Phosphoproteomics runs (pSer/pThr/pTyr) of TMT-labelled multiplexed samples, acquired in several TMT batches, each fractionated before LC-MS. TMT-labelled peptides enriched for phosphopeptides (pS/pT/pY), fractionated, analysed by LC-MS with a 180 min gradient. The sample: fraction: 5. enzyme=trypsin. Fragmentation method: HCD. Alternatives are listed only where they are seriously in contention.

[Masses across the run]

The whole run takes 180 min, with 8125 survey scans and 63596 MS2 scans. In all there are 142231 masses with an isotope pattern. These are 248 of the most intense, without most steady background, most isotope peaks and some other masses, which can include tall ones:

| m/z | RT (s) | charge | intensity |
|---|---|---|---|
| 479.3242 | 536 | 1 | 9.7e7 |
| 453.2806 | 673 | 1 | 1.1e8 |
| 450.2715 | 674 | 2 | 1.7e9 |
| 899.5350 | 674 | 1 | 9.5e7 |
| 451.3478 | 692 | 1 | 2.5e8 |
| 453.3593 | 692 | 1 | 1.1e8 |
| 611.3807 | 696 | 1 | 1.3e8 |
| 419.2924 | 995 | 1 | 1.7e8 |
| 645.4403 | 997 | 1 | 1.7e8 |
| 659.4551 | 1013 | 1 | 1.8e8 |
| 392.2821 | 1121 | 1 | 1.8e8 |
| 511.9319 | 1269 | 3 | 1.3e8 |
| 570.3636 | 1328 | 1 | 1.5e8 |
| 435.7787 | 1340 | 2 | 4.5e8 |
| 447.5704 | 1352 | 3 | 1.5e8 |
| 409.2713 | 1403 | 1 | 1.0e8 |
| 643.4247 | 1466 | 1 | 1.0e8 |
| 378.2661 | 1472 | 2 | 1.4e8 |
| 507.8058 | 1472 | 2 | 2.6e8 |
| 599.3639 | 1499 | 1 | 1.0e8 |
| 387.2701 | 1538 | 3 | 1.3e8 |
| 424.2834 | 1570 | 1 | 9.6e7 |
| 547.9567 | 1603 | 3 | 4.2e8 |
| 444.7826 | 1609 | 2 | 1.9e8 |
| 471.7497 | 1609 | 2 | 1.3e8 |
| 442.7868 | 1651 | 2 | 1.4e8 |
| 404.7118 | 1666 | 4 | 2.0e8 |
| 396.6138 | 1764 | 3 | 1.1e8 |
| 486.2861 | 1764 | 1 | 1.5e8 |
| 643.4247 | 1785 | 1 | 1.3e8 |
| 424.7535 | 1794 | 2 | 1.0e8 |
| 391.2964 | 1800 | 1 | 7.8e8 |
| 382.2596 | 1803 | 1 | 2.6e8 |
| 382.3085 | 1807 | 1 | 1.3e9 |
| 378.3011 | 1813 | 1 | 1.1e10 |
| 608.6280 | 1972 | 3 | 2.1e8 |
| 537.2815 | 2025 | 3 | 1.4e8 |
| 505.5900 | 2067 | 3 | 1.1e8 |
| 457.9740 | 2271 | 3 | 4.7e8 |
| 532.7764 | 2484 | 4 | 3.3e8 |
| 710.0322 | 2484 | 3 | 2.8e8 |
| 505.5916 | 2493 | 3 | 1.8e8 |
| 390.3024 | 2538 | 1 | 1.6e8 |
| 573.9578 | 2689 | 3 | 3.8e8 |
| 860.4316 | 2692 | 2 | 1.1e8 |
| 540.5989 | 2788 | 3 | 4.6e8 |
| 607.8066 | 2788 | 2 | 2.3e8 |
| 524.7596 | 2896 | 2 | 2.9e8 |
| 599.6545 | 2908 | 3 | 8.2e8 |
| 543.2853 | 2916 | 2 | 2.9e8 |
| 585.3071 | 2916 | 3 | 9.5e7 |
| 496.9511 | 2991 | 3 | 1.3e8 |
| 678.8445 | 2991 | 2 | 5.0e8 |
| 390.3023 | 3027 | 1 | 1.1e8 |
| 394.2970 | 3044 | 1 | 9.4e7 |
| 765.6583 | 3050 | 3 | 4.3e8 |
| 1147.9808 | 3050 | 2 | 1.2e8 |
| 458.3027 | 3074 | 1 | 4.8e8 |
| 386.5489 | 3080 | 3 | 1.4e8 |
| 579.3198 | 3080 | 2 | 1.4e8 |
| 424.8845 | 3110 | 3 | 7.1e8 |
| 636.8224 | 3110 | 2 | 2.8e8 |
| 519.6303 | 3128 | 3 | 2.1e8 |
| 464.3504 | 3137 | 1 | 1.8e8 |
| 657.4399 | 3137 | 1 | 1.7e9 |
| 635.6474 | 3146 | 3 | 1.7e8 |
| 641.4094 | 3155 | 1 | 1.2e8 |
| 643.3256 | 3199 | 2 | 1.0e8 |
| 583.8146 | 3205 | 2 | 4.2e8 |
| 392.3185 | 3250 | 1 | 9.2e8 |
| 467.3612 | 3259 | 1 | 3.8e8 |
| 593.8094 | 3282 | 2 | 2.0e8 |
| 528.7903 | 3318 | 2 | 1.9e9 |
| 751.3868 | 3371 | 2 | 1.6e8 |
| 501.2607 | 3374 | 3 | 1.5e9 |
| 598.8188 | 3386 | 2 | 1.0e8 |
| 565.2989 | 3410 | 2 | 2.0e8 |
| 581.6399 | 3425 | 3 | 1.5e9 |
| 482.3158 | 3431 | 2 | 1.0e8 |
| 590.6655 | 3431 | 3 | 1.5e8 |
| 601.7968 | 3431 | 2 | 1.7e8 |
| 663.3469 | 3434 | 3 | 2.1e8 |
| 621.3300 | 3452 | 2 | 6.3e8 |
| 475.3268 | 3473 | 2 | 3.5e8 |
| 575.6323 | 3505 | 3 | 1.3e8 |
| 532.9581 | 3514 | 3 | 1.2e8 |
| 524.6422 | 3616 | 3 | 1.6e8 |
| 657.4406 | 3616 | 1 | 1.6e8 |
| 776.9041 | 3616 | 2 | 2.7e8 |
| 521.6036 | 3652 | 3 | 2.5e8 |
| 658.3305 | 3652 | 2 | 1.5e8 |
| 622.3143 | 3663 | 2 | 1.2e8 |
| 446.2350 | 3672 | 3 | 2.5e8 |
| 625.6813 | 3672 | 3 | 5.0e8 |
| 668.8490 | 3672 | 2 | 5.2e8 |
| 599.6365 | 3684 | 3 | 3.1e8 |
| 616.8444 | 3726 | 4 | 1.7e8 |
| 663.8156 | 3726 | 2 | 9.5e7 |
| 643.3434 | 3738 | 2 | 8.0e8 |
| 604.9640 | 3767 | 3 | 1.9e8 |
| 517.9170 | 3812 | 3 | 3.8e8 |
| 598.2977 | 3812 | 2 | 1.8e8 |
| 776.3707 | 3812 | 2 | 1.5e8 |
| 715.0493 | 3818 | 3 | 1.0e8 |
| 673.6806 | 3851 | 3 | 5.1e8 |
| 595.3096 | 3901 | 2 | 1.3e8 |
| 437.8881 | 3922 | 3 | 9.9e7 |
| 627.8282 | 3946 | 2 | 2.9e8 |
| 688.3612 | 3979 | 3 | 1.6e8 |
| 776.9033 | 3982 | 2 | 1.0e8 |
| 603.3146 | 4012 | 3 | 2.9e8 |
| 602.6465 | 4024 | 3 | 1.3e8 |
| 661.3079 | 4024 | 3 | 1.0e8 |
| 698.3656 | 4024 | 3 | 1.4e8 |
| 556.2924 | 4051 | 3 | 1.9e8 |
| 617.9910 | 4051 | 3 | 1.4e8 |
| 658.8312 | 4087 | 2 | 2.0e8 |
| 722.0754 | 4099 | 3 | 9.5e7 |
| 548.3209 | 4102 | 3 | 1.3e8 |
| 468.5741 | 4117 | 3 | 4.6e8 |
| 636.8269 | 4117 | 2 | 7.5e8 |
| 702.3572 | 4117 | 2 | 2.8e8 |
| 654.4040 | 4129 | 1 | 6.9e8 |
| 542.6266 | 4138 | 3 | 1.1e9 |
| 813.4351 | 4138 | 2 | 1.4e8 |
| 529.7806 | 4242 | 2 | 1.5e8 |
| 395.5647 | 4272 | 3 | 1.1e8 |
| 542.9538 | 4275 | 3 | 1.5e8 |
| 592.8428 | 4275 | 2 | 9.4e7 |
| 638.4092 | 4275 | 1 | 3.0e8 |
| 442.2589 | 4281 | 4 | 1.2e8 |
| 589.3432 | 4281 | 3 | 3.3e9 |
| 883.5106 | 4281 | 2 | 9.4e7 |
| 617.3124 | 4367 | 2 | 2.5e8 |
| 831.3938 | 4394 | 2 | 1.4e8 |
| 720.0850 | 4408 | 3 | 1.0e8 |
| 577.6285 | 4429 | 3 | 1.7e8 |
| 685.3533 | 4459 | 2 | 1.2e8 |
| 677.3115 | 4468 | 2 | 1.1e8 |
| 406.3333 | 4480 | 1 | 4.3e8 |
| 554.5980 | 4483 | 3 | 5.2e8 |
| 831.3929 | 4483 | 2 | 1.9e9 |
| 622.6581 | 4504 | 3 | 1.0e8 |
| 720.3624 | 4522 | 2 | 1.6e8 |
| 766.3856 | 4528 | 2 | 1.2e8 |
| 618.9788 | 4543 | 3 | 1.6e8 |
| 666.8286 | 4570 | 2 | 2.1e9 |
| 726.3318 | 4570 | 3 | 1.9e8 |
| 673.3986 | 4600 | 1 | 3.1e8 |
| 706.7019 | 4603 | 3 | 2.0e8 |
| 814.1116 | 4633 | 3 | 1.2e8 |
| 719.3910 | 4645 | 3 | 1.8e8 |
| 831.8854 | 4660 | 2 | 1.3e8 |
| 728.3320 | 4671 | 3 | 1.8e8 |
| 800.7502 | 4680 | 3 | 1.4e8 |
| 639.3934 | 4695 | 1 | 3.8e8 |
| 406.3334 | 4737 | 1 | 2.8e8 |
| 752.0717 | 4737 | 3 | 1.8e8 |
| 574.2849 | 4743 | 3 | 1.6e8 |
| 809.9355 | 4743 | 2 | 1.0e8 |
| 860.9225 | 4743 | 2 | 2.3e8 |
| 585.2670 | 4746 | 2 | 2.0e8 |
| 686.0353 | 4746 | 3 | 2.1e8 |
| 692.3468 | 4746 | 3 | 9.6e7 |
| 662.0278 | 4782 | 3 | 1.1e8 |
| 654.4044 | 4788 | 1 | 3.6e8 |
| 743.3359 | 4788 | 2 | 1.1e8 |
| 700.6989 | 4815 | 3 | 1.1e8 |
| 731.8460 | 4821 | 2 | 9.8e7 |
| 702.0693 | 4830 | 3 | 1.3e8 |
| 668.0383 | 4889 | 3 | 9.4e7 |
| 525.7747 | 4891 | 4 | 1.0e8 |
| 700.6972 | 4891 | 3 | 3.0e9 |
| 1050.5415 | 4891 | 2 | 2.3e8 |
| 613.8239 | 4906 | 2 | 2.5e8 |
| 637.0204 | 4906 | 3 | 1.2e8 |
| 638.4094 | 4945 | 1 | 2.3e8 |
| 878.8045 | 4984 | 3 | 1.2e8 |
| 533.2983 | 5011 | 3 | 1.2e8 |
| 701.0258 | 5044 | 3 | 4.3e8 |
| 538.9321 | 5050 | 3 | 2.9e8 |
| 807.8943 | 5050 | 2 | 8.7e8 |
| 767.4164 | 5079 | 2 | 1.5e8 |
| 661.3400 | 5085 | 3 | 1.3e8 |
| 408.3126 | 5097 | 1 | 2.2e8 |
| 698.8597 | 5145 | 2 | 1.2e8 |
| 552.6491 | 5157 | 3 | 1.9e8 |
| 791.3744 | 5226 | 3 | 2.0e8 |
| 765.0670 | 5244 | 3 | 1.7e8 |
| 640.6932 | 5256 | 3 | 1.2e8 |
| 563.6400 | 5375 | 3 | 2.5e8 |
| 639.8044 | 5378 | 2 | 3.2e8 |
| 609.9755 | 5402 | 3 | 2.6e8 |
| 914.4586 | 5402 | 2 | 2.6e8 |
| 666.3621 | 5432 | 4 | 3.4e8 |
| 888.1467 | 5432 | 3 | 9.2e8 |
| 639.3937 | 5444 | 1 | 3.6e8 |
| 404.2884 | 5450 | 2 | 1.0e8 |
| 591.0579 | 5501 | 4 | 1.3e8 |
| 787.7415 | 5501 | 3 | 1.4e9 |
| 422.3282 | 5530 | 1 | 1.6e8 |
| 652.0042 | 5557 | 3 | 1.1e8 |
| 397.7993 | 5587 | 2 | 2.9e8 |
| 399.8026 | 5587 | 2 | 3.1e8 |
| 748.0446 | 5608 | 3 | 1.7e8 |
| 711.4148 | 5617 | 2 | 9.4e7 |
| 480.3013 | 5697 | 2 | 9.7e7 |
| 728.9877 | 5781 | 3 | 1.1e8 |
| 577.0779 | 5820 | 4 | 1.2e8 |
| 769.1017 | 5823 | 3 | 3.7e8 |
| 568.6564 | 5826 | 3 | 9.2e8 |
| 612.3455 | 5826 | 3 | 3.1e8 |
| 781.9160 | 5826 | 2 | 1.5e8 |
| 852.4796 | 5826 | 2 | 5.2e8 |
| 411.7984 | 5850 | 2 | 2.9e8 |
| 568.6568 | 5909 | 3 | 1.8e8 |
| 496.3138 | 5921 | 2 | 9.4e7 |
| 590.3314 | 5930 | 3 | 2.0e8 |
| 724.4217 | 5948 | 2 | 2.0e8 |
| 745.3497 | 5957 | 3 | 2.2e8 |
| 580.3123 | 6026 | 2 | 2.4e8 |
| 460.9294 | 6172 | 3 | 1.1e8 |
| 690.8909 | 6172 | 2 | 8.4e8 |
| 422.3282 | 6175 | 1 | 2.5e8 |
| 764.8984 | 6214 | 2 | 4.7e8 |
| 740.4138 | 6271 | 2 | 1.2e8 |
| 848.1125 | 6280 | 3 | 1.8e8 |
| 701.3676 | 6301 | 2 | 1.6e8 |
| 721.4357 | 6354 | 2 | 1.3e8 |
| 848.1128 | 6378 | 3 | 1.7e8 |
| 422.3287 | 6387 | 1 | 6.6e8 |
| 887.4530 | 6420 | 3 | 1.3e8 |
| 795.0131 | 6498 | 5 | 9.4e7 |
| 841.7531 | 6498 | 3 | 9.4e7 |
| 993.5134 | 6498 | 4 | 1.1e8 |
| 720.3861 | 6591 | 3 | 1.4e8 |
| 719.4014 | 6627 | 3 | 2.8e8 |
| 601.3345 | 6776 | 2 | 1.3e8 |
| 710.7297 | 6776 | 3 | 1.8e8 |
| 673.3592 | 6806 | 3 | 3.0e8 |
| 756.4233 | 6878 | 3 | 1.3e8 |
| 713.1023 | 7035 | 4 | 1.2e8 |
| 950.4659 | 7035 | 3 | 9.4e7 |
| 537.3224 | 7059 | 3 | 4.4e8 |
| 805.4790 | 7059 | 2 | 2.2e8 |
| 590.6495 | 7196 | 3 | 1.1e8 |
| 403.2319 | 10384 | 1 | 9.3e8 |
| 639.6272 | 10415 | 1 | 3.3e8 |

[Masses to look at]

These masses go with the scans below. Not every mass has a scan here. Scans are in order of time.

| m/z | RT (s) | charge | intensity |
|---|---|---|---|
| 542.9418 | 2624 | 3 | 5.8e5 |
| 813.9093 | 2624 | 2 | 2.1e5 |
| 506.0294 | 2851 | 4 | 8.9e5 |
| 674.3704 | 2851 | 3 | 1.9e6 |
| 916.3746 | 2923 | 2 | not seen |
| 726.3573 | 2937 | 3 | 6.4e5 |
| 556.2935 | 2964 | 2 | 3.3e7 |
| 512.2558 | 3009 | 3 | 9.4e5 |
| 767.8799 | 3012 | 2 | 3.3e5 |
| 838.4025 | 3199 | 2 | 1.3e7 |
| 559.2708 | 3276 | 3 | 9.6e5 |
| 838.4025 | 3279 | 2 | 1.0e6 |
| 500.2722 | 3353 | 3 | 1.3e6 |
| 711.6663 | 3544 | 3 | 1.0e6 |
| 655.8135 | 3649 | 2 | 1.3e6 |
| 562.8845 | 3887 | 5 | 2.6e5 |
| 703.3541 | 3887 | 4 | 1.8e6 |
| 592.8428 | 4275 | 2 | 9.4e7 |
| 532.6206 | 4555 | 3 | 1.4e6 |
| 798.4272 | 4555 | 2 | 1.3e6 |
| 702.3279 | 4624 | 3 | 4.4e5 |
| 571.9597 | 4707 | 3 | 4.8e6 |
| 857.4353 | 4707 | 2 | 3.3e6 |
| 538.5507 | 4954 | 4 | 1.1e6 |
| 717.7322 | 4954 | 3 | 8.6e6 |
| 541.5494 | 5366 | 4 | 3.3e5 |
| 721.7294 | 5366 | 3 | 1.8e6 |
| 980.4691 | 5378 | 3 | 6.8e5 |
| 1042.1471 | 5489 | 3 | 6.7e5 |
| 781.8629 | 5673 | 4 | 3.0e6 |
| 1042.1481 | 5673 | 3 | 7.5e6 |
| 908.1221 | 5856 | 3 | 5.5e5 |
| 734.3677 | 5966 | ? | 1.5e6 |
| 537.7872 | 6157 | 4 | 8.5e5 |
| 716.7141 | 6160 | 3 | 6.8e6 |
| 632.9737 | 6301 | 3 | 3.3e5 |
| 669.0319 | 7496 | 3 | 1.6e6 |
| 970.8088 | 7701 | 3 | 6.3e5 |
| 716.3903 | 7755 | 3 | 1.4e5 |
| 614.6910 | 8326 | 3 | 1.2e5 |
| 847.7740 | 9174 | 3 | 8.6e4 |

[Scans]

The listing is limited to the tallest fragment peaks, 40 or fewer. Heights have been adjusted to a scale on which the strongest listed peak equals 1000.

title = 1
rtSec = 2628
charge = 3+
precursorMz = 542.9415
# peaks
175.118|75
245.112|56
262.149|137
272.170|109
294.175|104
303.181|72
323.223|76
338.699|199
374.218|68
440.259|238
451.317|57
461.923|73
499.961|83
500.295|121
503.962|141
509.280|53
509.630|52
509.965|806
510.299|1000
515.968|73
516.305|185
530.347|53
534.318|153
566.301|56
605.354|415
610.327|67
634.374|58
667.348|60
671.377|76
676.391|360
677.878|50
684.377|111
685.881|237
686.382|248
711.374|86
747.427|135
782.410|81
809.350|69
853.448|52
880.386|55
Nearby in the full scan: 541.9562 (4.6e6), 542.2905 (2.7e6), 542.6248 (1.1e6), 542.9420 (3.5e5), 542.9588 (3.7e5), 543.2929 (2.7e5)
Plausible peptides: {"(tmtpro)-AASAAAATTS(ph)PAPR": 0.95}
Marked peaks: 175.118 (y1), 272.170 (y2), 440.259 (y4), 509.280 (y5-H3PO4), 516.305 (b3-H2O), 534.318 (b3), 605.354 (b4), 610.327 (y6-H3PO4), 676.391 (b5), 711.374 (y7-H3PO4), 747.427 (b6), 782.410 (y8-H3PO4), 809.350 (y7), 853.448 (y9-H3PO4), 880.386 (y8)

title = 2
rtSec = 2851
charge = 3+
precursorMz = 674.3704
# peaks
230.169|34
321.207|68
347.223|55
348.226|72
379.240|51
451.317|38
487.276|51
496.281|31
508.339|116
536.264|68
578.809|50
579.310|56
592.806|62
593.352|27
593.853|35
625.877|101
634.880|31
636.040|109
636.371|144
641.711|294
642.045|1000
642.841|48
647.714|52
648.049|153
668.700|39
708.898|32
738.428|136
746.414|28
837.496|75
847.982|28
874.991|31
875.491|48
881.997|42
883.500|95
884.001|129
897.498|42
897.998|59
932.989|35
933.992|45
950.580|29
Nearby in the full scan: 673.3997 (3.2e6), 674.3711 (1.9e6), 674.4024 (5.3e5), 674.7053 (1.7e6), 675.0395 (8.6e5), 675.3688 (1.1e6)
Plausible peptides: {"(tmtpro)-RRAS(ph)SEIVTEGK(tmtpro)": 0.95}
Marked peaks: 379.240 (b4-H3PO4^2), 451.317 (y1), 487.276 (b6-H3PO4^2), 508.339 (y2), 536.264 (b6^2), 592.806 (b7^2), 593.352 (b8-H3PO4^2), 593.853 (b8-H3PO4^2+i), 641.711 (precursor-H3PO4^3), 668.700 (precursor-NH3^3), 738.428 (y4), 837.496 (y5), 950.580 (y6)

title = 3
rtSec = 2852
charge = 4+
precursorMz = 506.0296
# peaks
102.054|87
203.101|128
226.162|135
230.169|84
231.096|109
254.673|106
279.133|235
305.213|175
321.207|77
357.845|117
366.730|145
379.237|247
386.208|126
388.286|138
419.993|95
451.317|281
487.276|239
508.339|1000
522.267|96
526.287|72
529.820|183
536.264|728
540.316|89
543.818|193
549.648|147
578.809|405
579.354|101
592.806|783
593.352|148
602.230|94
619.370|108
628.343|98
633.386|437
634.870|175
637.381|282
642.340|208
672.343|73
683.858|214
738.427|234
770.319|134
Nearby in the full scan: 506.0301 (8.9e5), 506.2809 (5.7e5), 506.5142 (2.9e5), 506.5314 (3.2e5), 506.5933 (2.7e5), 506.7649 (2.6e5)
Same neutral mass as scan 2, at another charge and at about the same time. Shared peaks include that scan's b6^2, b7^2, y1, y2 and y4.
Plausible peptides: {"(tmtpro)-RRAS(ph)SEIVTEGK(tmtpro)": 0.90, "(tmtpro)-RRASS(ph)EIVTEGK(tmtpro)": 0.10}
Marked peaks for the leading candidate: 102.054 (Imm-E), 203.101 (internal TE-CO), 226.162 (y1^2), 231.096 (internal TE), 254.673 (y2^2), 305.213 (whole tag), 357.845 (b6^3), 379.237 (b4-H3PO4^2), 451.317 (y1), 487.276 (b6-H3PO4^2), 508.339 (y2), 536.264 (b6^2), 540.316 (y7^2), 543.818 (b7-H3PO4^2), 592.806 (b7^2), 593.352 (b8-H3PO4^2), 619.370 (y3-H2O), 637.381 (y3), 642.340 (b8^2), 683.858 (b9-H2O^2), 738.427 (y4)

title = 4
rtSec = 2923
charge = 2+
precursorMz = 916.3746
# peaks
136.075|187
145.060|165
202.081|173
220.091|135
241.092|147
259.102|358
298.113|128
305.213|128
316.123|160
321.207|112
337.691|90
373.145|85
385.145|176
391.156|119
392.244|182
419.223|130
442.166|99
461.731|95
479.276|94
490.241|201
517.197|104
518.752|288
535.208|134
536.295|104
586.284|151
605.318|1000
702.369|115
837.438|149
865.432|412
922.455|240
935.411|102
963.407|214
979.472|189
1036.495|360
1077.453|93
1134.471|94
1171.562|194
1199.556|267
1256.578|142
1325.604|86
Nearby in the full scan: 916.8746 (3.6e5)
Plausible peptides: {"(tmtpro)-SSGS(ph)PYGGGYGSGGGSGG": 0.99}
Marked peaks: 136.075 (Imm-Y), 145.060 (internal SG), 202.081 (y3-H2O), 220.091 (y3), 259.102 (y4-H2O), 305.213 (whole tag), 316.123 (y5-H2O), 373.145 (y6-H2O), 391.156 (y6), 392.244 (b1), 479.276 (b2), 517.197 (y8-H2O), 535.208 (y8), 536.295 (b3), 605.318 (b4-H3PO4), 702.369 (b5-H3PO4), 865.432 (b6-H3PO4), 922.455 (b7-H3PO4), 935.411 (a6), 963.407 (b6), 979.472 (b8-H3PO4), 1036.495 (b9-H3PO4), 1077.453 (b8), 1134.471 (b9), 1199.556 (b10-H3PO4), 1256.578 (b11-H3PO4)

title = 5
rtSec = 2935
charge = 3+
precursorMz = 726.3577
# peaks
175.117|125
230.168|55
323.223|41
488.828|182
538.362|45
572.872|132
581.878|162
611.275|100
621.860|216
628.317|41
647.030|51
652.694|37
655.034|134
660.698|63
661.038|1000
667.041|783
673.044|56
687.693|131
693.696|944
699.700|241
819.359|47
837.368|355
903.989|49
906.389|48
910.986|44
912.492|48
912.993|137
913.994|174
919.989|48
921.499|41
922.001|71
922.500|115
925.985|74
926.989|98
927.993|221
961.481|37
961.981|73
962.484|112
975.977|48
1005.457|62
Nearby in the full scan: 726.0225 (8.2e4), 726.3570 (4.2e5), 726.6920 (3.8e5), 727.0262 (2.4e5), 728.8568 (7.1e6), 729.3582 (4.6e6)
Plausible peptides: {"(tmtpro)-K(tmtpro)RT(ph)VS(ph)PEGYSER": 0.90}
Marked peaks: 175.117 (y1), 488.828 (b3-H3PO4^2), 538.362 (b4-H3PO4^2), 611.275 (y5), 621.860 (b5-H3PO4^2), 693.696 (precursor-H3PO4^3), 819.359 (y7-H2O), 837.368 (y7), 906.389 (y8-H3PO4), 1005.457 (y9-H3PO4)

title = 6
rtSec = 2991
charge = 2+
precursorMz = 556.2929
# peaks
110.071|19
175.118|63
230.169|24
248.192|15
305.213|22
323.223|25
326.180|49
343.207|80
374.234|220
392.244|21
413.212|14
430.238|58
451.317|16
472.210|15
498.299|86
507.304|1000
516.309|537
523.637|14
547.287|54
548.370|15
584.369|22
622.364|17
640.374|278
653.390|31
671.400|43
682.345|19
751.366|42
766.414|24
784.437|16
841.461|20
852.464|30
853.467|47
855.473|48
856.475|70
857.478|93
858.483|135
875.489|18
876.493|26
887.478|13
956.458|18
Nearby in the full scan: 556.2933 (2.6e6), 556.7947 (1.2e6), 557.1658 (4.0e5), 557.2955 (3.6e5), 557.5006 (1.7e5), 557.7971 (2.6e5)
Plausible peptides: {"(tmtpro)-S(ph)PLSPAR": 0.98}
Marked peaks: 175.118 (y1), 305.213 (whole tag), 326.180 (y3-NH3), 343.207 (y3), 413.212 (y4-NH3), 430.238 (y4), 472.210 (b1), 507.304 (precursor-H3PO4^2), 547.287 (precursor-H2O^2), 584.369 (b3-H3PO4), 622.364 (y6-H2O), 640.374 (y6), 671.400 (b4-H3PO4), 682.345 (b3), 751.366 (b4-H2O)

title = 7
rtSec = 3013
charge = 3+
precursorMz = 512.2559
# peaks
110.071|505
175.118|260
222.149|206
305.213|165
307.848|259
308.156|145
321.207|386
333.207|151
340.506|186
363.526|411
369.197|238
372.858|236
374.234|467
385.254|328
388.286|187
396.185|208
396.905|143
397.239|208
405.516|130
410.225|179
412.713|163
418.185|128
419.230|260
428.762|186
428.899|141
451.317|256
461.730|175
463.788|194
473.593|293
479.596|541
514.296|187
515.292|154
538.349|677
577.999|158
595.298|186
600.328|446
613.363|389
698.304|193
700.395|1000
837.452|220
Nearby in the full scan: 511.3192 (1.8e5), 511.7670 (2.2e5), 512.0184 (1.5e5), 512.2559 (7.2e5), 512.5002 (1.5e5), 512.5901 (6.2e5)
Plausible peptides: {"(tmtpro)-S(ph)PEHSVEPIR": 0.99}
Marked peaks: 110.071 (Imm-H), 175.118 (y1), 305.213 (whole tag), 369.197 (b4-H3PO4^2), 385.254 (y3), 410.225 (y7-H2O^2), 412.713 (b5-H3PO4^2), 418.185 (b4^2), 419.230 (y7^2), 479.596 (precursor-H3PO4^3), 514.296 (y4), 600.328 (b3-H3PO4), 613.363 (y5), 698.304 (b3), 700.395 (y6), 837.452 (y7)

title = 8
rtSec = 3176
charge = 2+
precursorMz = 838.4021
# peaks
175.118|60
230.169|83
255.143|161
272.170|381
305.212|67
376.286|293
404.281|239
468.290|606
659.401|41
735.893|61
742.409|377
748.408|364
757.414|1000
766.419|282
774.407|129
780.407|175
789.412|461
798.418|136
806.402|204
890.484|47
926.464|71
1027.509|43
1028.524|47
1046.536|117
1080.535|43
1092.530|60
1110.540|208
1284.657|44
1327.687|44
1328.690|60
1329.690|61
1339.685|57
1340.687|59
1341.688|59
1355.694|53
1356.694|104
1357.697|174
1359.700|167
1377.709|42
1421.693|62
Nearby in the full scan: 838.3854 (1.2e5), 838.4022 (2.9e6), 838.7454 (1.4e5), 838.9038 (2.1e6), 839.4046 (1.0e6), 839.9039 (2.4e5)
Plausible peptides: {"(tmtpro)-VM(ox)TASGSSS(ph)PVPR": 0.65, "(tmtpro)-VM(ox)TAS(ph)GSSSPVPR": 0.15, "(tmtpro)-VM(ox)TASGS(ph)SSPVPR": 0.05, "(tmtpro)-VM(ox)TASGSS(ph)SPVPR": 0.05}
Marked peaks for the leading candidate: 175.118 (y1), 255.143 (y2-NH3), 272.170 (y2), 305.212 (whole tag), 376.286 (a1), 404.281 (b1), 468.290 (y4), 659.401 (b4-CH4SO), 789.412 (precursor-H3PO4^2), 806.402 (precursor-CH4SO^2), 890.484 (b7-CH4SO), 926.464 (y10-H3PO4), 1027.509 (y11-H3PO4), 1110.540 (b9-H3PO4)

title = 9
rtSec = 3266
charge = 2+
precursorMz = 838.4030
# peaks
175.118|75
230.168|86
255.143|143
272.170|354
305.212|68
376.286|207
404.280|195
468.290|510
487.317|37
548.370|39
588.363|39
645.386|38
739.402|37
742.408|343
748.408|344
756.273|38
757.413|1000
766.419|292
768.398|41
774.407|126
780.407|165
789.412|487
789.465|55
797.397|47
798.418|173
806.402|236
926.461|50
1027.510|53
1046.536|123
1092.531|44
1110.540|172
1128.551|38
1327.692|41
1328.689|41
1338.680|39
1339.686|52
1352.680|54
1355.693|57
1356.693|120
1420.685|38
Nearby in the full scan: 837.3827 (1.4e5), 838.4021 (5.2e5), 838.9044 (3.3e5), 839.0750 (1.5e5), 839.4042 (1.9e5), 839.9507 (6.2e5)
Plausible peptides: {"(tmtpro)-VM(ox)TASGSSS(ph)PVPR": 0.85, "(tmtpro)-VM(ox)TASGS(ph)SSPVPR": 0.05, "(tmtpro)-VM(ox)TASGSS(ph)SPVPR": 0.05}
Marked peaks for the leading candidate: 175.118 (y1), 255.143 (y2-NH3), 272.170 (y2), 305.212 (whole tag), 376.286 (a1), 404.280 (b1), 468.290 (y4), 487.317 (b2-CH4SO), 588.363 (b3-CH4SO), 768.398 (y8-H3PO4), 789.412 (precursor-H3PO4^2), 806.402 (precursor-CH4SO^2), 926.461 (y10-H3PO4), 1027.510 (y11-H3PO4), 1110.540 (b9-H3PO4)

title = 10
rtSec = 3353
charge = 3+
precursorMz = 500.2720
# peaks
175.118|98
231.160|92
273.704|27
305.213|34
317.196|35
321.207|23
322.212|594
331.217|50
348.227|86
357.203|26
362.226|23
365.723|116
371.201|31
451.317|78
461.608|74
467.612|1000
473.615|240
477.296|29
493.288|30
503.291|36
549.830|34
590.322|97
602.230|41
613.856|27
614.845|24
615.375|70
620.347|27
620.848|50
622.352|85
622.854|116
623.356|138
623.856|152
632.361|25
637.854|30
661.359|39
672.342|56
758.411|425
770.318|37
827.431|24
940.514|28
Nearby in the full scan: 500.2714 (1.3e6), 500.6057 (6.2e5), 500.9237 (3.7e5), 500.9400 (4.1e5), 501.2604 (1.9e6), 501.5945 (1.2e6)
Plausible peptides: {"(tmtpro)-RIS(ph)PASSLQR": 0.99}
Marked peaks: 175.118 (y1), 231.160 (b1^2), 305.213 (whole tag), 322.212 (b3-H3PO4^2), 371.201 (b3^2), 467.612 (precursor-H3PO4^3), 493.288 (b7-H3PO4^2), 503.291 (y4), 549.830 (b8-H3PO4^2), 590.322 (y5), 613.856 (b9-H3PO4^2), 661.359 (y6), 758.411 (y7), 827.431 (y8-H3PO4), 940.514 (y9-H3PO4)

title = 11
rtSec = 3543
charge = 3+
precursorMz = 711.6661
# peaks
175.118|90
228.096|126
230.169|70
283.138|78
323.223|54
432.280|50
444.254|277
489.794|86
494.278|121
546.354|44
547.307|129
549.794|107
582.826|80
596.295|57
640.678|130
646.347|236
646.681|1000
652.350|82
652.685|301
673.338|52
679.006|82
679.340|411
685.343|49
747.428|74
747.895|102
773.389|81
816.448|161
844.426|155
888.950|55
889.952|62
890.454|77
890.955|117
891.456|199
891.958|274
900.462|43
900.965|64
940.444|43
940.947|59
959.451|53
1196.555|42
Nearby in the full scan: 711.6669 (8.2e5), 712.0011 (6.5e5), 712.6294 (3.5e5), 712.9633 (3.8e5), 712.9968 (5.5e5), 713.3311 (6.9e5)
Plausible peptides: {"(tmtpro)-K(tmtpro)GS(ph)DDAPYS(ph)PTAR": 0.99}
Marked peaks: 175.118 (y1), 432.280 (b3-H3PO4^2), 444.254 (y4), 489.794 (b4-H3PO4^2), 547.307 (b5-H3PO4^2), 582.826 (b6-H3PO4^2), 596.295 (b5^2), 679.006 (precursor-H3PO4^3), 773.389 (y7-H3PO4), 844.426 (y8-H3PO4), 959.451 (y9-H3PO4)

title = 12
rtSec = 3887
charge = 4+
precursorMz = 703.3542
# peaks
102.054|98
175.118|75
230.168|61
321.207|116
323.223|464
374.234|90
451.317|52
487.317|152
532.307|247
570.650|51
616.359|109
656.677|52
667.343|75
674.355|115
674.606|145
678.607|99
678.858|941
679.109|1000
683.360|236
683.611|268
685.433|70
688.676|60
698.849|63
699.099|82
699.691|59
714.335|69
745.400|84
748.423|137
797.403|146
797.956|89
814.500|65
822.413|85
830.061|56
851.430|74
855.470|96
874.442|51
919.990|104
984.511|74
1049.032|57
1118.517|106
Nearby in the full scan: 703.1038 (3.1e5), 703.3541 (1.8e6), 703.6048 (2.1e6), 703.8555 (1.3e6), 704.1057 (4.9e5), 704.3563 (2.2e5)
Plausible peptides: {"(tmtpro)-S(ph)LEEESQSK(tmtpro)RELDSEVTR": 0.90}
Marked peaks: 102.054 (Imm-E), 175.118 (y1), 487.317 (b2-H3PO4), 616.359 (b3-H3PO4), 656.677 (y14^3), 678.858 (precursor-H3PO4^4), 679.109 (precursor-H3PO4^4+i), 698.849 (precursor-H2O^4), 699.099 (precursor-NH3^4), 699.691 (y15^3), 714.335 (b3), 745.400 (b4-H3PO4), 874.442 (b5-H3PO4), 919.990 (y13^2), 984.511 (y14^2), 1049.032 (y15^2)

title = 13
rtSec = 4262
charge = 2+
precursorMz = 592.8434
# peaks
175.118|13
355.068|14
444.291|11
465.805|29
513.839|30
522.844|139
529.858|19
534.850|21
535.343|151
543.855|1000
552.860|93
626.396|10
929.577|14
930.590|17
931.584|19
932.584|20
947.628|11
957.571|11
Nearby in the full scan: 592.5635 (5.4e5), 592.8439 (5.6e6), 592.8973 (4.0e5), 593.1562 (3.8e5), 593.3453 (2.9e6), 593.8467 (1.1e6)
Plausible peptides: {"(tmtpro)-RLS(ph)VLGR": 0.55}
Marked peaks: 175.118 (y1), 444.291 (y4), 543.855 (precursor-H3PO4^2), 626.396 (y6-H3PO4)

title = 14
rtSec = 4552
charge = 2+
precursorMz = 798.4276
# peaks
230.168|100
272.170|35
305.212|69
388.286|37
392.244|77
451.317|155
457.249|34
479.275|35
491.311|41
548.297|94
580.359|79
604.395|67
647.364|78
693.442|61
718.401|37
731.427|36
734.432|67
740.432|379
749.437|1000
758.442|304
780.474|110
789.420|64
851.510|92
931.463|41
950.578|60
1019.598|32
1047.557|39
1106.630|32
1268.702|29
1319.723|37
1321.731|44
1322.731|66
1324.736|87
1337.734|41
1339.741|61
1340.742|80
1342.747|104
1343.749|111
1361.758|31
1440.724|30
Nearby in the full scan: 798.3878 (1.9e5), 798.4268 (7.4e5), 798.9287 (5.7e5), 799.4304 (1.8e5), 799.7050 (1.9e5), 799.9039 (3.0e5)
Plausible peptides: {"(tmtpro)-SSS(ph)VASLEK(tmtpro)": 0.98}
Marked peaks: 305.212 (whole tag), 392.244 (b1), 451.317 (y1), 479.275 (b2), 548.297 (b3-H3PO4), 580.359 (y2), 647.364 (b4-H3PO4), 693.442 (y3), 718.401 (b5-H3PO4), 749.437 (precursor-H3PO4^2), 780.474 (y4), 789.420 (precursor-H2O^2), 851.510 (y5), 950.578 (y6), 1019.598 (y7-H3PO4), 1047.557 (b8-H3PO4), 1106.630 (y8-H3PO4)

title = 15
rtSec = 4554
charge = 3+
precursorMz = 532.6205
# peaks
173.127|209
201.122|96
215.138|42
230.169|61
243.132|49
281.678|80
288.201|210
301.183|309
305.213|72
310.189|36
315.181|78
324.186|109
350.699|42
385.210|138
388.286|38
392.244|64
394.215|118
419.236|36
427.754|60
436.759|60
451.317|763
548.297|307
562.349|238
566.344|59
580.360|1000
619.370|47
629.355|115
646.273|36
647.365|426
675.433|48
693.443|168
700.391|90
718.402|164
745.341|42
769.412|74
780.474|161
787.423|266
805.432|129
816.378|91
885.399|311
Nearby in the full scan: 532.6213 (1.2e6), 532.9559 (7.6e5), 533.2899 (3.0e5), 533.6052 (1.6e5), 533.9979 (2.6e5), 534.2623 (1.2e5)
Same neutral mass as scan 14, in a different charge state and at about the same time. A modification may sit on another residue here, which would move the fragments between the two sites. Shared peaks include scan 14's b1, y1, y2, y3 and y4.
Plausible peptides: {"(tmtpro)-SS(ph)SVASLEK(tmtpro)": 0.60, "(tmtpro)-SSS(ph)VASLEK(tmtpro)": 0.35}
Marked peaks for the leading candidate: 173.127 (internal SL-CO), 201.122 (internal SL), 215.138 (internal LE-CO), 243.132 (internal LE), 281.678 (y2-H2O^2), 305.213 (whole tag), 392.244 (b1), 451.317 (y1), 548.297 (b3-H3PO4), 562.349 (y2-H2O), 580.360 (y2), 646.273 (b3), 647.365 (b4-H3PO4), 675.433 (y3-H2O), 693.443 (y3), 718.402 (b5-H3PO4), 745.341 (b4), 780.474 (y4), 805.432 (b6-H3PO4), 816.378 (b5), 885.399 (b6-H2O)

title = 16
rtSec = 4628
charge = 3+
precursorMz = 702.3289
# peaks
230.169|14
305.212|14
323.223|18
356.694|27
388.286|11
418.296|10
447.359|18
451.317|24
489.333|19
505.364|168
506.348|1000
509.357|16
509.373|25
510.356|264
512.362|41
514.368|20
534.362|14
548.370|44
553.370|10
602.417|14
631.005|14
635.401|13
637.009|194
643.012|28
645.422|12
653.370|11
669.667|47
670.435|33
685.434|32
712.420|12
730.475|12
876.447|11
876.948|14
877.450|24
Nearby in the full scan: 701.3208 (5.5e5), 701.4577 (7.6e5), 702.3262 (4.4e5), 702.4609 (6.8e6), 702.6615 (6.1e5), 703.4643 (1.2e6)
Plausible peptides: {"(tmtpro)-LAIQGPEDS(ph)PSRQS(ph)R": 0.20, "(tmtpro)-LAIQGPEDS(ph)PS(ph)RQSR": 0.20}
Marked peaks for the leading candidate: 305.212 (whole tag), 356.694 (y6-H3PO4^2), 418.296 (b1), 489.333 (b2), 602.417 (b3), 669.667 (precursor-H3PO4^3), 730.475 (b4)

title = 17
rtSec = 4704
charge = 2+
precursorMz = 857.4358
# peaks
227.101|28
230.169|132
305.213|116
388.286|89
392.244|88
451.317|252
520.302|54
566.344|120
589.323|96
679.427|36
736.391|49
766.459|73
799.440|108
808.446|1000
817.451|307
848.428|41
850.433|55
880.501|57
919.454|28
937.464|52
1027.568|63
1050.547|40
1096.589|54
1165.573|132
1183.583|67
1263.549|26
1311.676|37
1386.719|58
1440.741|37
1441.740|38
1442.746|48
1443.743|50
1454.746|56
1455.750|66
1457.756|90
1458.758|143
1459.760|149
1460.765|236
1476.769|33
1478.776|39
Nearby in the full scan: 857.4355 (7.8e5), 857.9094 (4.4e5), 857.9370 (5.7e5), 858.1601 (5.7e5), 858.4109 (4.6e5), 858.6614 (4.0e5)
Plausible peptides: {"(tmtpro)-SQS(ph)FNSIDK(tmtpro)": 0.99}
Marked peaks: 305.213 (whole tag), 392.244 (b1), 451.317 (y1), 520.302 (b2), 566.344 (y2), 589.323 (b3-H3PO4), 679.427 (y3), 736.391 (b4-H3PO4), 766.459 (y4), 808.446 (precursor-H3PO4^2), 848.428 (precursor-H2O^2), 850.433 (b5-H3PO4), 880.501 (y5), 937.464 (b6-H3PO4), 1027.568 (y6), 1050.547 (b7-H3PO4), 1096.589 (y7-H3PO4), 1165.573 (b8-H3PO4), 1263.549 (b8)

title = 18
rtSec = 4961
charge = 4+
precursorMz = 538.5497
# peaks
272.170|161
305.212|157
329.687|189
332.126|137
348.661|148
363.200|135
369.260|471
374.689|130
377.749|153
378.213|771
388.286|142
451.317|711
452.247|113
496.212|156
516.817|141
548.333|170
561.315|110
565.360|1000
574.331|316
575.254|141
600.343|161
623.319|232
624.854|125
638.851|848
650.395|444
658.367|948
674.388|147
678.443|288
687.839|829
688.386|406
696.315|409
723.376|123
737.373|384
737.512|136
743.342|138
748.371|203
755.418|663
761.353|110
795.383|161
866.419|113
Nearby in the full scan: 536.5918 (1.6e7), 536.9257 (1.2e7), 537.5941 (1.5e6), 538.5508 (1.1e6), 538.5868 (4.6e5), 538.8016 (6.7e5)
Plausible peptides: {"(tmtpro)-K(tmtpro)PS(ph)EDEVLNK(tmtpro)": 0.98}
Marked peaks: 305.212 (whole tag), 369.260 (b1^2), 451.317 (y1), 516.817 (b4-H3PO4^2), 548.333 (y2-NH3), 565.360 (y2), 574.331 (b5-H3PO4^2), 623.319 (b5^2), 638.851 (b6-H3PO4^2), 678.443 (y3), 687.839 (b6^2), 688.386 (b7-H3PO4^2), 737.373 (b7^2), 737.512 (b1)

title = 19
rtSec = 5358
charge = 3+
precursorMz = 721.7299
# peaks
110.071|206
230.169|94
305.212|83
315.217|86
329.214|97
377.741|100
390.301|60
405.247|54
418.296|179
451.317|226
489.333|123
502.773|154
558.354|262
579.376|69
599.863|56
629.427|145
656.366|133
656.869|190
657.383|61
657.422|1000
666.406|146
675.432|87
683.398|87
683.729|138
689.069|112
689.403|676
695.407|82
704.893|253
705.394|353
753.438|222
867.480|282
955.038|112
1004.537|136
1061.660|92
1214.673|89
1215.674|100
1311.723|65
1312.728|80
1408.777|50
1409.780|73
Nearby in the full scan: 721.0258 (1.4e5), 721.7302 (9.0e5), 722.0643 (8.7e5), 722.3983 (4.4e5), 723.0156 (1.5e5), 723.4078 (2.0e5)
Plausible peptides: {"(tmtpro)-IAS(ph)VPPPLHNSSQK(tmtpro)": 0.99}
Marked peaks: 110.071 (Imm-H), 305.212 (whole tag), 390.301 (a1), 405.247 (internal PPPL), 418.296 (b1), 451.317 (y1), 489.333 (b2), 502.773 (y6^2), 558.354 (b3-H3PO4), 579.376 (y2), 599.863 (b9-H3PO4^2), 656.366 (y9^2), 656.869 (y9^2+i), 657.422 (b4-H3PO4), 666.406 (y3), 689.069 (precursor-H3PO4^3), 704.893 (y10^2), 705.394 (y10^2+i), 753.438 (y4), 867.480 (y5), 1004.537 (y6), 1061.660 (b8-H3PO4), 1214.673 (y8), 1215.674 (y8+i), 1311.723 (y9), 1312.728 (y9+i), 1408.777 (y10), 1409.780 (y10+i)

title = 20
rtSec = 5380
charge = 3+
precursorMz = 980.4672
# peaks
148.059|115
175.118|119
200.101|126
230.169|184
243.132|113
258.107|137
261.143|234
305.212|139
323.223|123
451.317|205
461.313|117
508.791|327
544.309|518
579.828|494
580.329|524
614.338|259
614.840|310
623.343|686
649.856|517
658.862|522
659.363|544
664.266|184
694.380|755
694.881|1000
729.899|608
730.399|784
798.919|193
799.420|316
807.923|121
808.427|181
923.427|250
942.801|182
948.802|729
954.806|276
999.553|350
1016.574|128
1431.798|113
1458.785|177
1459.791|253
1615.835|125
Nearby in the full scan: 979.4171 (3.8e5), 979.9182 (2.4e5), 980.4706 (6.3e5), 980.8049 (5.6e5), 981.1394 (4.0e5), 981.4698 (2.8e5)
Plausible peptides: {"(tmtpro)-RPAASSAAAASAAASS(ph)PAGGGGEAQELLE": 0.80, "(tmtpro)-RPAASSAAAASAAAS(ph)SPAGGGGEAQELLE": 0.05}
Marked peaks for the leading candidate: 148.059 (y1), 200.101 (internal AQ), 243.132 (y2-H2O), 258.107 (internal QE), 261.143 (y2), 305.212 (whole tag), 461.313 (b1), 508.791 (b8^2), 544.309 (b9^2), 579.828 (b10^2), 580.329 (b10^2+i), 614.338 (b11-H2O^2), 614.840 (b11-H2O^2+i), 623.343 (b11^2), 649.856 (b12-H2O^2), 658.862 (b12^2), 659.363 (b12^2+i), 694.380 (b13^2), 694.881 (b13^2+i), 729.899 (b14^2), 730.399 (b14^2+i), 807.923 (b16-H3PO4^2), 808.427 (b16-H3PO4^2+i), 999.553 (b8-NH3), 1016.574 (b8), 1458.785 (b14), 1459.791 (b14+i)

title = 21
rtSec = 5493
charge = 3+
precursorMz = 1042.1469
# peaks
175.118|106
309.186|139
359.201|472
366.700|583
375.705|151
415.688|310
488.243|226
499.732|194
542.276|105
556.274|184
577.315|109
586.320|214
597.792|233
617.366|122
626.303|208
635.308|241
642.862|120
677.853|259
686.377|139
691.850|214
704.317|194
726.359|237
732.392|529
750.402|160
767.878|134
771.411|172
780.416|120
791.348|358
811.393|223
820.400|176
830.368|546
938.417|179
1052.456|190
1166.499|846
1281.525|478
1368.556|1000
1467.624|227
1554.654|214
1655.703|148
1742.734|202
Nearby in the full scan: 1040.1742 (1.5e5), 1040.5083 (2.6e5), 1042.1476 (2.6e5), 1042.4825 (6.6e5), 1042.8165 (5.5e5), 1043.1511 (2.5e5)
Plausible peptides: {"(tmtpro)-RS(ph)SDPALTGLSTSVSDNNFSSEEPSR": 0.50, "(tmtpro)-RSS(ph)DPALTGLSTSVSDNNFSSEEPSR": 0.50}
Marked peaks for the leading candidate: 175.118 (y1), 309.186 (b3-H3PO4^2), 359.201 (y3), 366.700 (b4-H3PO4^2), 415.688 (b4^2), 488.243 (y4), 499.732 (b6^2), 556.274 (b7^2), 586.320 (b9-H3PO4^2), 597.792 (b8-H2O^2), 617.366 (b3-H3PO4), 626.303 (b9-H2O^2), 635.308 (b9^2), 642.862 (b10-H3PO4^2), 686.377 (b11-H3PO4^2), 691.850 (b10^2), 704.317 (y6), 726.359 (b11-H2O^2), 732.392 (b4-H3PO4), 780.416 (b13-H3PO4^2), 791.348 (y7), 820.400 (b13-H2O^2), 830.368 (b4), 938.417 (y8), 1052.456 (y9), 1166.499 (y10), 1281.525 (y11), 1368.556 (y12), 1467.624 (y13), 1554.654 (y14), 1655.703 (y15), 1742.734 (y16)

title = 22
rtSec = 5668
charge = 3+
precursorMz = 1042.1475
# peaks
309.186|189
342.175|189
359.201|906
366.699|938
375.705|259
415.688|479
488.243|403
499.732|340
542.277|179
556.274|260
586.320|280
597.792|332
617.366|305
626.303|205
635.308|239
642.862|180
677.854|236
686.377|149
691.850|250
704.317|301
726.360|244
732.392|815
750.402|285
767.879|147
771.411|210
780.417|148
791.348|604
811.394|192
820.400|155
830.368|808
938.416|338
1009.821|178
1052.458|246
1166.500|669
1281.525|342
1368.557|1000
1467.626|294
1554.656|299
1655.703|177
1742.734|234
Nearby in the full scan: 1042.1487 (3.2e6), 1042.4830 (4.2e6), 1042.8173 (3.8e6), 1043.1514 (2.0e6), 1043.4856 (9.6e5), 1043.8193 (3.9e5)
Plausible peptides: {"(tmtpro)-RS(ph)SDPALTGLSTSVSDNNFSSEEPSR": 0.55, "(tmtpro)-RSS(ph)DPALTGLSTSVSDNNFSSEEPSR": 0.45}
Marked peaks for the leading candidate: 309.186 (b3-H3PO4^2), 342.175 (y3-NH3), 359.201 (y3), 366.699 (b4-H3PO4^2), 415.688 (b4^2), 488.243 (y4), 499.732 (b6^2), 556.274 (b7^2), 586.320 (b9-H3PO4^2), 597.792 (b8-H2O^2), 617.366 (b3-H3PO4), 626.303 (b9-H2O^2), 635.308 (b9^2), 642.862 (b10-H3PO4^2), 686.377 (b11-H3PO4^2), 691.850 (b10^2), 704.317 (y6), 726.360 (b11-H2O^2), 732.392 (b4-H3PO4), 780.417 (b13-H3PO4^2), 791.348 (y7), 820.400 (b13-H2O^2), 830.368 (b4), 938.416 (y8), 1052.458 (y9), 1166.500 (y10), 1281.525 (y11), 1368.557 (y12), 1467.626 (y13), 1554.656 (y14), 1655.703 (y15), 1742.734 (y16)

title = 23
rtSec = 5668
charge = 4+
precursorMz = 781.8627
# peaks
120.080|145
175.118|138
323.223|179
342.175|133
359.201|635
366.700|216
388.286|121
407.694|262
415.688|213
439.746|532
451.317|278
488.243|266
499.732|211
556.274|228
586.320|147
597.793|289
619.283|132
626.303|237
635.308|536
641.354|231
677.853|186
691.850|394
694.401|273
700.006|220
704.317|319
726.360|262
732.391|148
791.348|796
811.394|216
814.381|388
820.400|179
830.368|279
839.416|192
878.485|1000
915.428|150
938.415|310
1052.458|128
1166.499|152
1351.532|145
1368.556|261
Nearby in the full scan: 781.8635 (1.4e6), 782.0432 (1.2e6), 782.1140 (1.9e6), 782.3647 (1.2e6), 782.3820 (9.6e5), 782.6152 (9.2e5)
Plausible peptides: {"(tmtpro)-RS(ph)SDPALTGLSTSVSDNNFSSEEPSR": 0.65, "(tmtpro)-RSS(ph)DPALTGLSTSVSDNNFSSEEPSR": 0.30}
Marked peaks for the leading candidate: 120.080 (Imm-F), 175.118 (y1), 342.175 (y3-NH3), 359.201 (y3), 366.700 (b4-H3PO4^2), 415.688 (b4^2), 488.243 (y4), 499.732 (b6^2), 556.274 (b7^2), 586.320 (b9-H3PO4^2), 597.793 (b8-H2O^2), 626.303 (b9-H2O^2), 635.308 (b9^2), 691.850 (b10^2), 704.317 (y6), 726.360 (b11-H2O^2), 732.391 (b4-H3PO4), 791.348 (y7), 820.400 (b13-H2O^2), 830.368 (b4), 938.415 (y8), 1052.458 (y9), 1166.499 (y10), 1351.532 (y12-NH3), 1368.556 (y12)

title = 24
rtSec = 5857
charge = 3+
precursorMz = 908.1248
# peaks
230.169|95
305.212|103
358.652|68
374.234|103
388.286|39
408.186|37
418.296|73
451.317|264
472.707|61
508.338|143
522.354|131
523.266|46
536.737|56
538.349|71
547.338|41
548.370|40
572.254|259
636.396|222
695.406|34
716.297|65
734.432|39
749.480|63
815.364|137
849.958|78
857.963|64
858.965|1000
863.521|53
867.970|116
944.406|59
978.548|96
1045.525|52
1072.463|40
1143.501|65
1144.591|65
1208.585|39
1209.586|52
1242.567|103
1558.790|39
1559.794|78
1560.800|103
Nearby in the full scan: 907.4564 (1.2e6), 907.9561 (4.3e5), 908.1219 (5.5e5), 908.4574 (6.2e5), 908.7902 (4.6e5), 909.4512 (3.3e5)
Plausible peptides: {"(tmtpro)-S(ph)PM(ox)VEQAVQTSSVDNLNAK(tmtpro)": 0.99}
Marked peaks: 305.212 (whole tag), 451.317 (y1), 522.354 (y2), 636.396 (y3), 716.297 (b3), 749.480 (y4), 815.364 (b4), 863.521 (y5), 944.406 (b5), 978.548 (y6), 1045.525 (b7-H3PO4), 1072.463 (b6), 1143.501 (b7), 1144.591 (b8-H3PO4), 1242.567 (b8)

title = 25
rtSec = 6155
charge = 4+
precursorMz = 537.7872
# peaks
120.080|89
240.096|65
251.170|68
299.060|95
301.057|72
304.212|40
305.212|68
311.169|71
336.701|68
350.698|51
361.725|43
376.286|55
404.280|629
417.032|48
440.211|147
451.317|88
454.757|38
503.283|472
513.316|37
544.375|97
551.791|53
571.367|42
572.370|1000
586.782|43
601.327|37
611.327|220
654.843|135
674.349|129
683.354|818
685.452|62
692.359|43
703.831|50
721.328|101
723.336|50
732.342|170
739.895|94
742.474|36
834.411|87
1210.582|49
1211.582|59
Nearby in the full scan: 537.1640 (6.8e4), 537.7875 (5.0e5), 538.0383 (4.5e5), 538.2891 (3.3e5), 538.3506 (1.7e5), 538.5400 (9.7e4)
Plausible peptides: {"(tmtpro)-VPAIGSFS(ph)PGEDRK(tmtpro)": 0.98}
Marked peaks: 120.080 (Imm-F), 304.212 (y2^2), 305.212 (whole tag), 361.725 (y3^2), 376.286 (a1), 404.280 (b1), 451.317 (y1), 454.757 (y5^2), 503.283 (y6^2), 544.375 (a3), 572.370 (b3), 586.782 (y7^2), 611.327 (y8-H3PO4^2), 654.843 (y9-H3PO4^2), 683.354 (y10-H3PO4^2), 685.452 (b4), 703.831 (y9^2), 723.336 (y10-H2O^2), 732.342 (y10^2), 739.895 (y11-H3PO4^2), 742.474 (b5)

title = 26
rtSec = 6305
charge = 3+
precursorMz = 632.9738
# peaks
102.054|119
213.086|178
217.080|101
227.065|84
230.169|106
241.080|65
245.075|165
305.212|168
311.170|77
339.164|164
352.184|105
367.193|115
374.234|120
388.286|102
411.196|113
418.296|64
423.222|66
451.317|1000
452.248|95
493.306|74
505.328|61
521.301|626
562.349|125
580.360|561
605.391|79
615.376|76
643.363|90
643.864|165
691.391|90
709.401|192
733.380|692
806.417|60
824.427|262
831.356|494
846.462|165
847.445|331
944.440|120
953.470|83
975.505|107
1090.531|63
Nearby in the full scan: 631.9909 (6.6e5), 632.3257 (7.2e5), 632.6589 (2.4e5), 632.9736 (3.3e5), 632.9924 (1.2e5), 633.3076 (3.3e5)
Plausible peptides: {"(tmtpro)-S(ph)FPDIEDEEK(tmtpro)": 0.99}
Marked peaks: 102.054 (Imm-E), 213.086 (internal PD), 217.080 (internal ED-CO), 227.065 (internal ED-H2O), 245.075 (internal ED), 305.212 (whole tag), 451.317 (y1), 521.301 (b2-H3PO4), 562.349 (y2-H2O), 580.360 (y2), 691.391 (y3-H2O), 709.401 (y3), 733.380 (b4-H3PO4), 806.417 (y4-H2O), 824.427 (y4), 831.356 (b4), 846.462 (b5-H3PO4), 944.440 (b5), 953.470 (y5), 975.505 (b6-H3PO4), 1090.531 (b7-H3PO4)

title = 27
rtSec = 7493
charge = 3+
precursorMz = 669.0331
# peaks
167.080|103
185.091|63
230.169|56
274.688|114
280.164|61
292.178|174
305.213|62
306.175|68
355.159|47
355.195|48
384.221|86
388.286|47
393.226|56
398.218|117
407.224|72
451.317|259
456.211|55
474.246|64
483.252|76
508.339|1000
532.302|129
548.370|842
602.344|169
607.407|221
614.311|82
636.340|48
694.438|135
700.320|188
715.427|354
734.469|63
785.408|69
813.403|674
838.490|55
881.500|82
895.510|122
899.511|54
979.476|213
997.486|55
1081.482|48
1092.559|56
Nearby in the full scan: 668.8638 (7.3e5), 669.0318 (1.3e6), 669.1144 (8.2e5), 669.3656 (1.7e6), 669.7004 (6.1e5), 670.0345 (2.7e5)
Plausible peptides: {"(tmtpro)-S(ph)LDLPSIGGSSVGK(tmtpro)": 0.90}
Marked peaks: 167.080 (internal PS-H2O), 185.091 (internal PS), 305.213 (whole tag), 355.195 (internal PSIG), 451.317 (y1), 508.339 (y2), 602.344 (b3-H3PO4), 607.407 (y3), 694.438 (y4), 700.320 (b3), 715.427 (b4-H3PO4), 785.408 (a4), 813.403 (b4), 838.490 (y6), 895.510 (y7), 899.511 (b6-H3PO4), 979.476 (b6-H2O), 997.486 (b6), 1092.559 (b7-H2O)

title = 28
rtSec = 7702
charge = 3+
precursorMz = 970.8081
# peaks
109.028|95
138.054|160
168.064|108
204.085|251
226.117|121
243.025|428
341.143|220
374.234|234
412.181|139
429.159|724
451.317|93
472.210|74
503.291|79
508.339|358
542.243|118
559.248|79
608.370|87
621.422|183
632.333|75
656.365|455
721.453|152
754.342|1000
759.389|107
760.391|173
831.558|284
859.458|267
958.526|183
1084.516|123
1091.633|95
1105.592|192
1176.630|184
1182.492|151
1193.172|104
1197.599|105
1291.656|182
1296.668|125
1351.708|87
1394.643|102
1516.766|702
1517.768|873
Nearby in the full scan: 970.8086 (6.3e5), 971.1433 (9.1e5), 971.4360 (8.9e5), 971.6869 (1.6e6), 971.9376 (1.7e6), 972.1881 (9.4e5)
Plausible peptides: {"(tmtpro)-S(ph)PGQPSEDLVPQDAFVVQEQSIR": 0.99}
Marked peaks: 226.117 (internal QP), 341.143 (internal PQD), 412.181 (internal PQDA), 429.159 (internal PSED), 472.210 (b1), 503.291 (y4), 542.243 (internal PSEDL), 559.248 (internal PQDAF), 632.333 (y5), 656.365 (b4-H3PO4), 754.342 (b4), 760.391 (y6), 859.458 (y7), 958.526 (y8), 1084.516 (b8-H3PO4), 1105.592 (y9), 1176.630 (y10), 1182.492 (b8), 1197.599 (b9-H3PO4), 1291.656 (y11), 1296.668 (b10-H3PO4), 1394.643 (b10), 1516.766 (y13), 1517.768 (y13+i)

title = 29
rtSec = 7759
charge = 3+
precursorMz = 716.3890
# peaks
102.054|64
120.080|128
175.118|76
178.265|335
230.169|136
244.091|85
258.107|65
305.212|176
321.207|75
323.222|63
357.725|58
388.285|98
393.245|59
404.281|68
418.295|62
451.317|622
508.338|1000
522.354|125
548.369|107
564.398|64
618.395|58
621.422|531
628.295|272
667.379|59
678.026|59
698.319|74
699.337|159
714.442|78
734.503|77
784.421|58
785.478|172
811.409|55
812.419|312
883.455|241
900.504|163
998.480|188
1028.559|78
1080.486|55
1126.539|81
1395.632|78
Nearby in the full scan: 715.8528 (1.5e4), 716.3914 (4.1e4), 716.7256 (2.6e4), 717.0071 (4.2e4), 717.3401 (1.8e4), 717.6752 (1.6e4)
Plausible peptides: {"(tmtpro)-S(ph)LNIADQEGTLLGK(tmtpro)": 0.95}
Marked peaks: 102.054 (Imm-E), 244.091 (internal DQ), 258.107 (internal QE), 305.212 (whole tag), 451.317 (y1), 508.338 (y2), 621.422 (y3), 699.337 (b3), 714.442 (b4-H3PO4), 734.503 (y4), 784.421 (a4), 785.478 (b5-H3PO4), 812.419 (b4), 883.455 (b5), 900.504 (b6-H3PO4), 998.480 (b6), 1028.559 (b7-H3PO4), 1126.539 (b7), 1395.632 (b10-H2O)

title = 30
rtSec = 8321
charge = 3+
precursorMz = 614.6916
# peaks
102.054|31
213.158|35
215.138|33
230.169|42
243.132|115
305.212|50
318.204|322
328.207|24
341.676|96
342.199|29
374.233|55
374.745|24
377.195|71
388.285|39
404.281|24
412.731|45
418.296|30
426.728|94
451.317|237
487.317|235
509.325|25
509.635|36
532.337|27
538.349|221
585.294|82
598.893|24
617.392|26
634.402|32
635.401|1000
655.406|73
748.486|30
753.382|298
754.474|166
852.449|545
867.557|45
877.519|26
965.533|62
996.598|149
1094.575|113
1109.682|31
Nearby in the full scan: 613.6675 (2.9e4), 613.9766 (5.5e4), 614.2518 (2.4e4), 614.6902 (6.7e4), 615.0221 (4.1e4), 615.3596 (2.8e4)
Plausible peptides: {"(tmtpro)-S(ph)IPAVLEIPSK(tmtpro)": 0.99}
Marked peaks: 102.054 (Imm-E), 213.158 (internal VL), 215.138 (internal LE-CO), 243.132 (internal LE), 305.212 (whole tag), 318.204 (y3^2), 342.199 (internal VLE), 374.745 (y4^2), 451.317 (y1), 487.317 (b2-H3PO4), 538.349 (y2), 585.294 (b2), 617.392 (y3-H2O), 635.401 (y3), 655.406 (b4-H3PO4), 748.486 (y4), 753.382 (b4), 754.474 (b5-H3PO4), 852.449 (b5), 867.557 (b6-H3PO4), 877.519 (y5), 965.533 (b6), 996.598 (b7-H3PO4), 1094.575 (b7), 1109.682 (b8-H3PO4)

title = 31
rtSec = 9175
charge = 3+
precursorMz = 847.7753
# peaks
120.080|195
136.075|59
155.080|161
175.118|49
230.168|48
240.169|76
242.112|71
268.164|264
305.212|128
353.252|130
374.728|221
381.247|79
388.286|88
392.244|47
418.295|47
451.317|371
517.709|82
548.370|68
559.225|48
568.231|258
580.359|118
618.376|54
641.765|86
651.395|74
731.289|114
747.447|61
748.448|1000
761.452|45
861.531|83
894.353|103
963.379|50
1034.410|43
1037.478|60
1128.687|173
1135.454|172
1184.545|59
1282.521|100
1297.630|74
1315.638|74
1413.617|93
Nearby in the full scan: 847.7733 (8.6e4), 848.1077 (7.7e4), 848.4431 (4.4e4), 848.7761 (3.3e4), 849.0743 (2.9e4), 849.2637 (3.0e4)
Plausible peptides: {"(tmtpro)-SS(ph)GDYSATFLPGLIPAEK(tmtpro)": 0.80, "(tmtpro)-SSGDY(ph)SATFLPGLIPAEK(tmtpro)": 0.10}
Marked peaks for the leading candidate: 120.080 (Imm-F), 136.075 (Imm-Y), 155.080 (internal PG), 268.164 (internal LPG), 305.212 (whole tag), 374.728 (y4^2), 381.247 (internal LPGL), 392.244 (b1), 451.317 (y1), 580.359 (y2), 651.395 (y3), 731.289 (b4), 748.448 (y4), 861.531 (y5), 894.353 (b5), 963.379 (b6-H2O), 1034.410 (b7-H2O), 1128.687 (y8), 1135.454 (b8-H2O), 1282.521 (b9-H2O), 1315.638 (b10-H3PO4), 1413.617 (b10)

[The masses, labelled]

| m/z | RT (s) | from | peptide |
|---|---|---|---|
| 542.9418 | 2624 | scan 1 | (tmtpro)-AASAAAATTS(ph)PAPR |
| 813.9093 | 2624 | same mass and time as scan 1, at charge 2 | (tmtpro)-AASAAAATTS(ph)PAPR |
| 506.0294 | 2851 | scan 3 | (tmtpro)-RRAS(ph)SEIVTEGK(tmtpro) (site uncertain) |
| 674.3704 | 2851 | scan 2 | (tmtpro)-RRAS(ph)SEIVTEGK(tmtpro) |
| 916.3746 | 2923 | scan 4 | (tmtpro)-SSGS(ph)PYGGGYGSGGGSGG |
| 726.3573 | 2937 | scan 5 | (tmtpro)-K(tmtpro)RT(ph)VS(ph)PEGYSER |
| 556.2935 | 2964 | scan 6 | (tmtpro)-S(ph)PLSPAR |
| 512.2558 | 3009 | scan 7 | (tmtpro)-S(ph)PEHSVEPIR |
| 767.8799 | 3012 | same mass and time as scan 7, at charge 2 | (tmtpro)-S(ph)PEHSVEPIR |
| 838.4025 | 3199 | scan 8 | (tmtpro)-VM(ox)TASGSSS(ph)PVPR (site uncertain) |
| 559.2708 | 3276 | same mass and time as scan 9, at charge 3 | (tmtpro)-VM(ox)TASGSSS(ph)PVPR (site uncertain) |
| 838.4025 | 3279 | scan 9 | (tmtpro)-VM(ox)TASGSSS(ph)PVPR (site uncertain) |
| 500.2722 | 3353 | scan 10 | (tmtpro)-RIS(ph)PASSLQR |
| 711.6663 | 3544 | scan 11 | (tmtpro)-K(tmtpro)GS(ph)DDAPYS(ph)PTAR |
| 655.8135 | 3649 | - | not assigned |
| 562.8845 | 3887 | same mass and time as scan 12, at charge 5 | (tmtpro)-S(ph)LEEESQSK(tmtpro)RELDSEVTR |
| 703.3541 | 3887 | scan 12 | (tmtpro)-S(ph)LEEESQSK(tmtpro)RELDSEVTR |
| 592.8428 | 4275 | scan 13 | (tmtpro)-RLS(ph)VLGR (uncertain) |
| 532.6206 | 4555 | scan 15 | (tmtpro)-SS(ph)SVASLEK(tmtpro) (site uncertain) |
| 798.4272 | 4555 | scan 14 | (tmtpro)-SSS(ph)VASLEK(tmtpro) |
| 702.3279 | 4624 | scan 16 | (tmtpro)-LAIQGPEDS(ph)PSRQS(ph)R (only a guess) |
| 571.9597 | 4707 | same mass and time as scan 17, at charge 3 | (tmtpro)-SQS(ph)FNSIDK(tmtpro) |
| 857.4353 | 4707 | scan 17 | (tmtpro)-SQS(ph)FNSIDK(tmtpro) |
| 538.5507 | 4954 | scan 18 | (tmtpro)-K(tmtpro)PS(ph)EDEVLNK(tmtpro) |
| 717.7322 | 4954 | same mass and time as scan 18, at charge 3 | (tmtpro)-K(tmtpro)PS(ph)EDEVLNK(tmtpro) |
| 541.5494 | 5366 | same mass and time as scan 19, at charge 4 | (tmtpro)-IAS(ph)VPPPLHNSSQK(tmtpro) |
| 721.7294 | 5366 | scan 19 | (tmtpro)-IAS(ph)VPPPLHNSSQK(tmtpro) |
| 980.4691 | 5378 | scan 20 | (tmtpro)-RPAASSAAAASAAASS(ph)PAGGGGEAQELLE (site uncertain) |
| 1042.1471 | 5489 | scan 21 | (tmtpro)-RS(ph)SDPALTGLSTSVSDNNFSSEEPSR (site uncertain) |
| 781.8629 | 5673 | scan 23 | (tmtpro)-RS(ph)SDPALTGLSTSVSDNNFSSEEPSR (site uncertain) |
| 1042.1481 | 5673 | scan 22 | (tmtpro)-RS(ph)SDPALTGLSTSVSDNNFSSEEPSR (site uncertain) |
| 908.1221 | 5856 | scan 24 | (tmtpro)-S(ph)PM(ox)VEQAVQTSSVDNLNAK(tmtpro) |
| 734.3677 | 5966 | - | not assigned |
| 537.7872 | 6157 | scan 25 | (tmtpro)-VPAIGSFS(ph)PGEDRK(tmtpro) |
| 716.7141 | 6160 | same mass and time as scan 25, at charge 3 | (tmtpro)-VPAIGSFS(ph)PGEDRK(tmtpro) |
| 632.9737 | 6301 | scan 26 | (tmtpro)-S(ph)FPDIEDEEK(tmtpro) |
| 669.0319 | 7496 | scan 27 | (tmtpro)-S(ph)LDLPSIGGSSVGK(tmtpro) |
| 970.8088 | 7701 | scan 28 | (tmtpro)-S(ph)PGQPSEDLVPQDAFVVQEQSIR |
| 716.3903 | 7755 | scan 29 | (tmtpro)-S(ph)LNIADQEGTLLGK(tmtpro) |
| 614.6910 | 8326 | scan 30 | (tmtpro)-S(ph)IPAVLEIPSK(tmtpro) |
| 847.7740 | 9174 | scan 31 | (tmtpro)-SS(ph)GDYSATFLPGLIPAEK(tmtpro) (site uncertain) |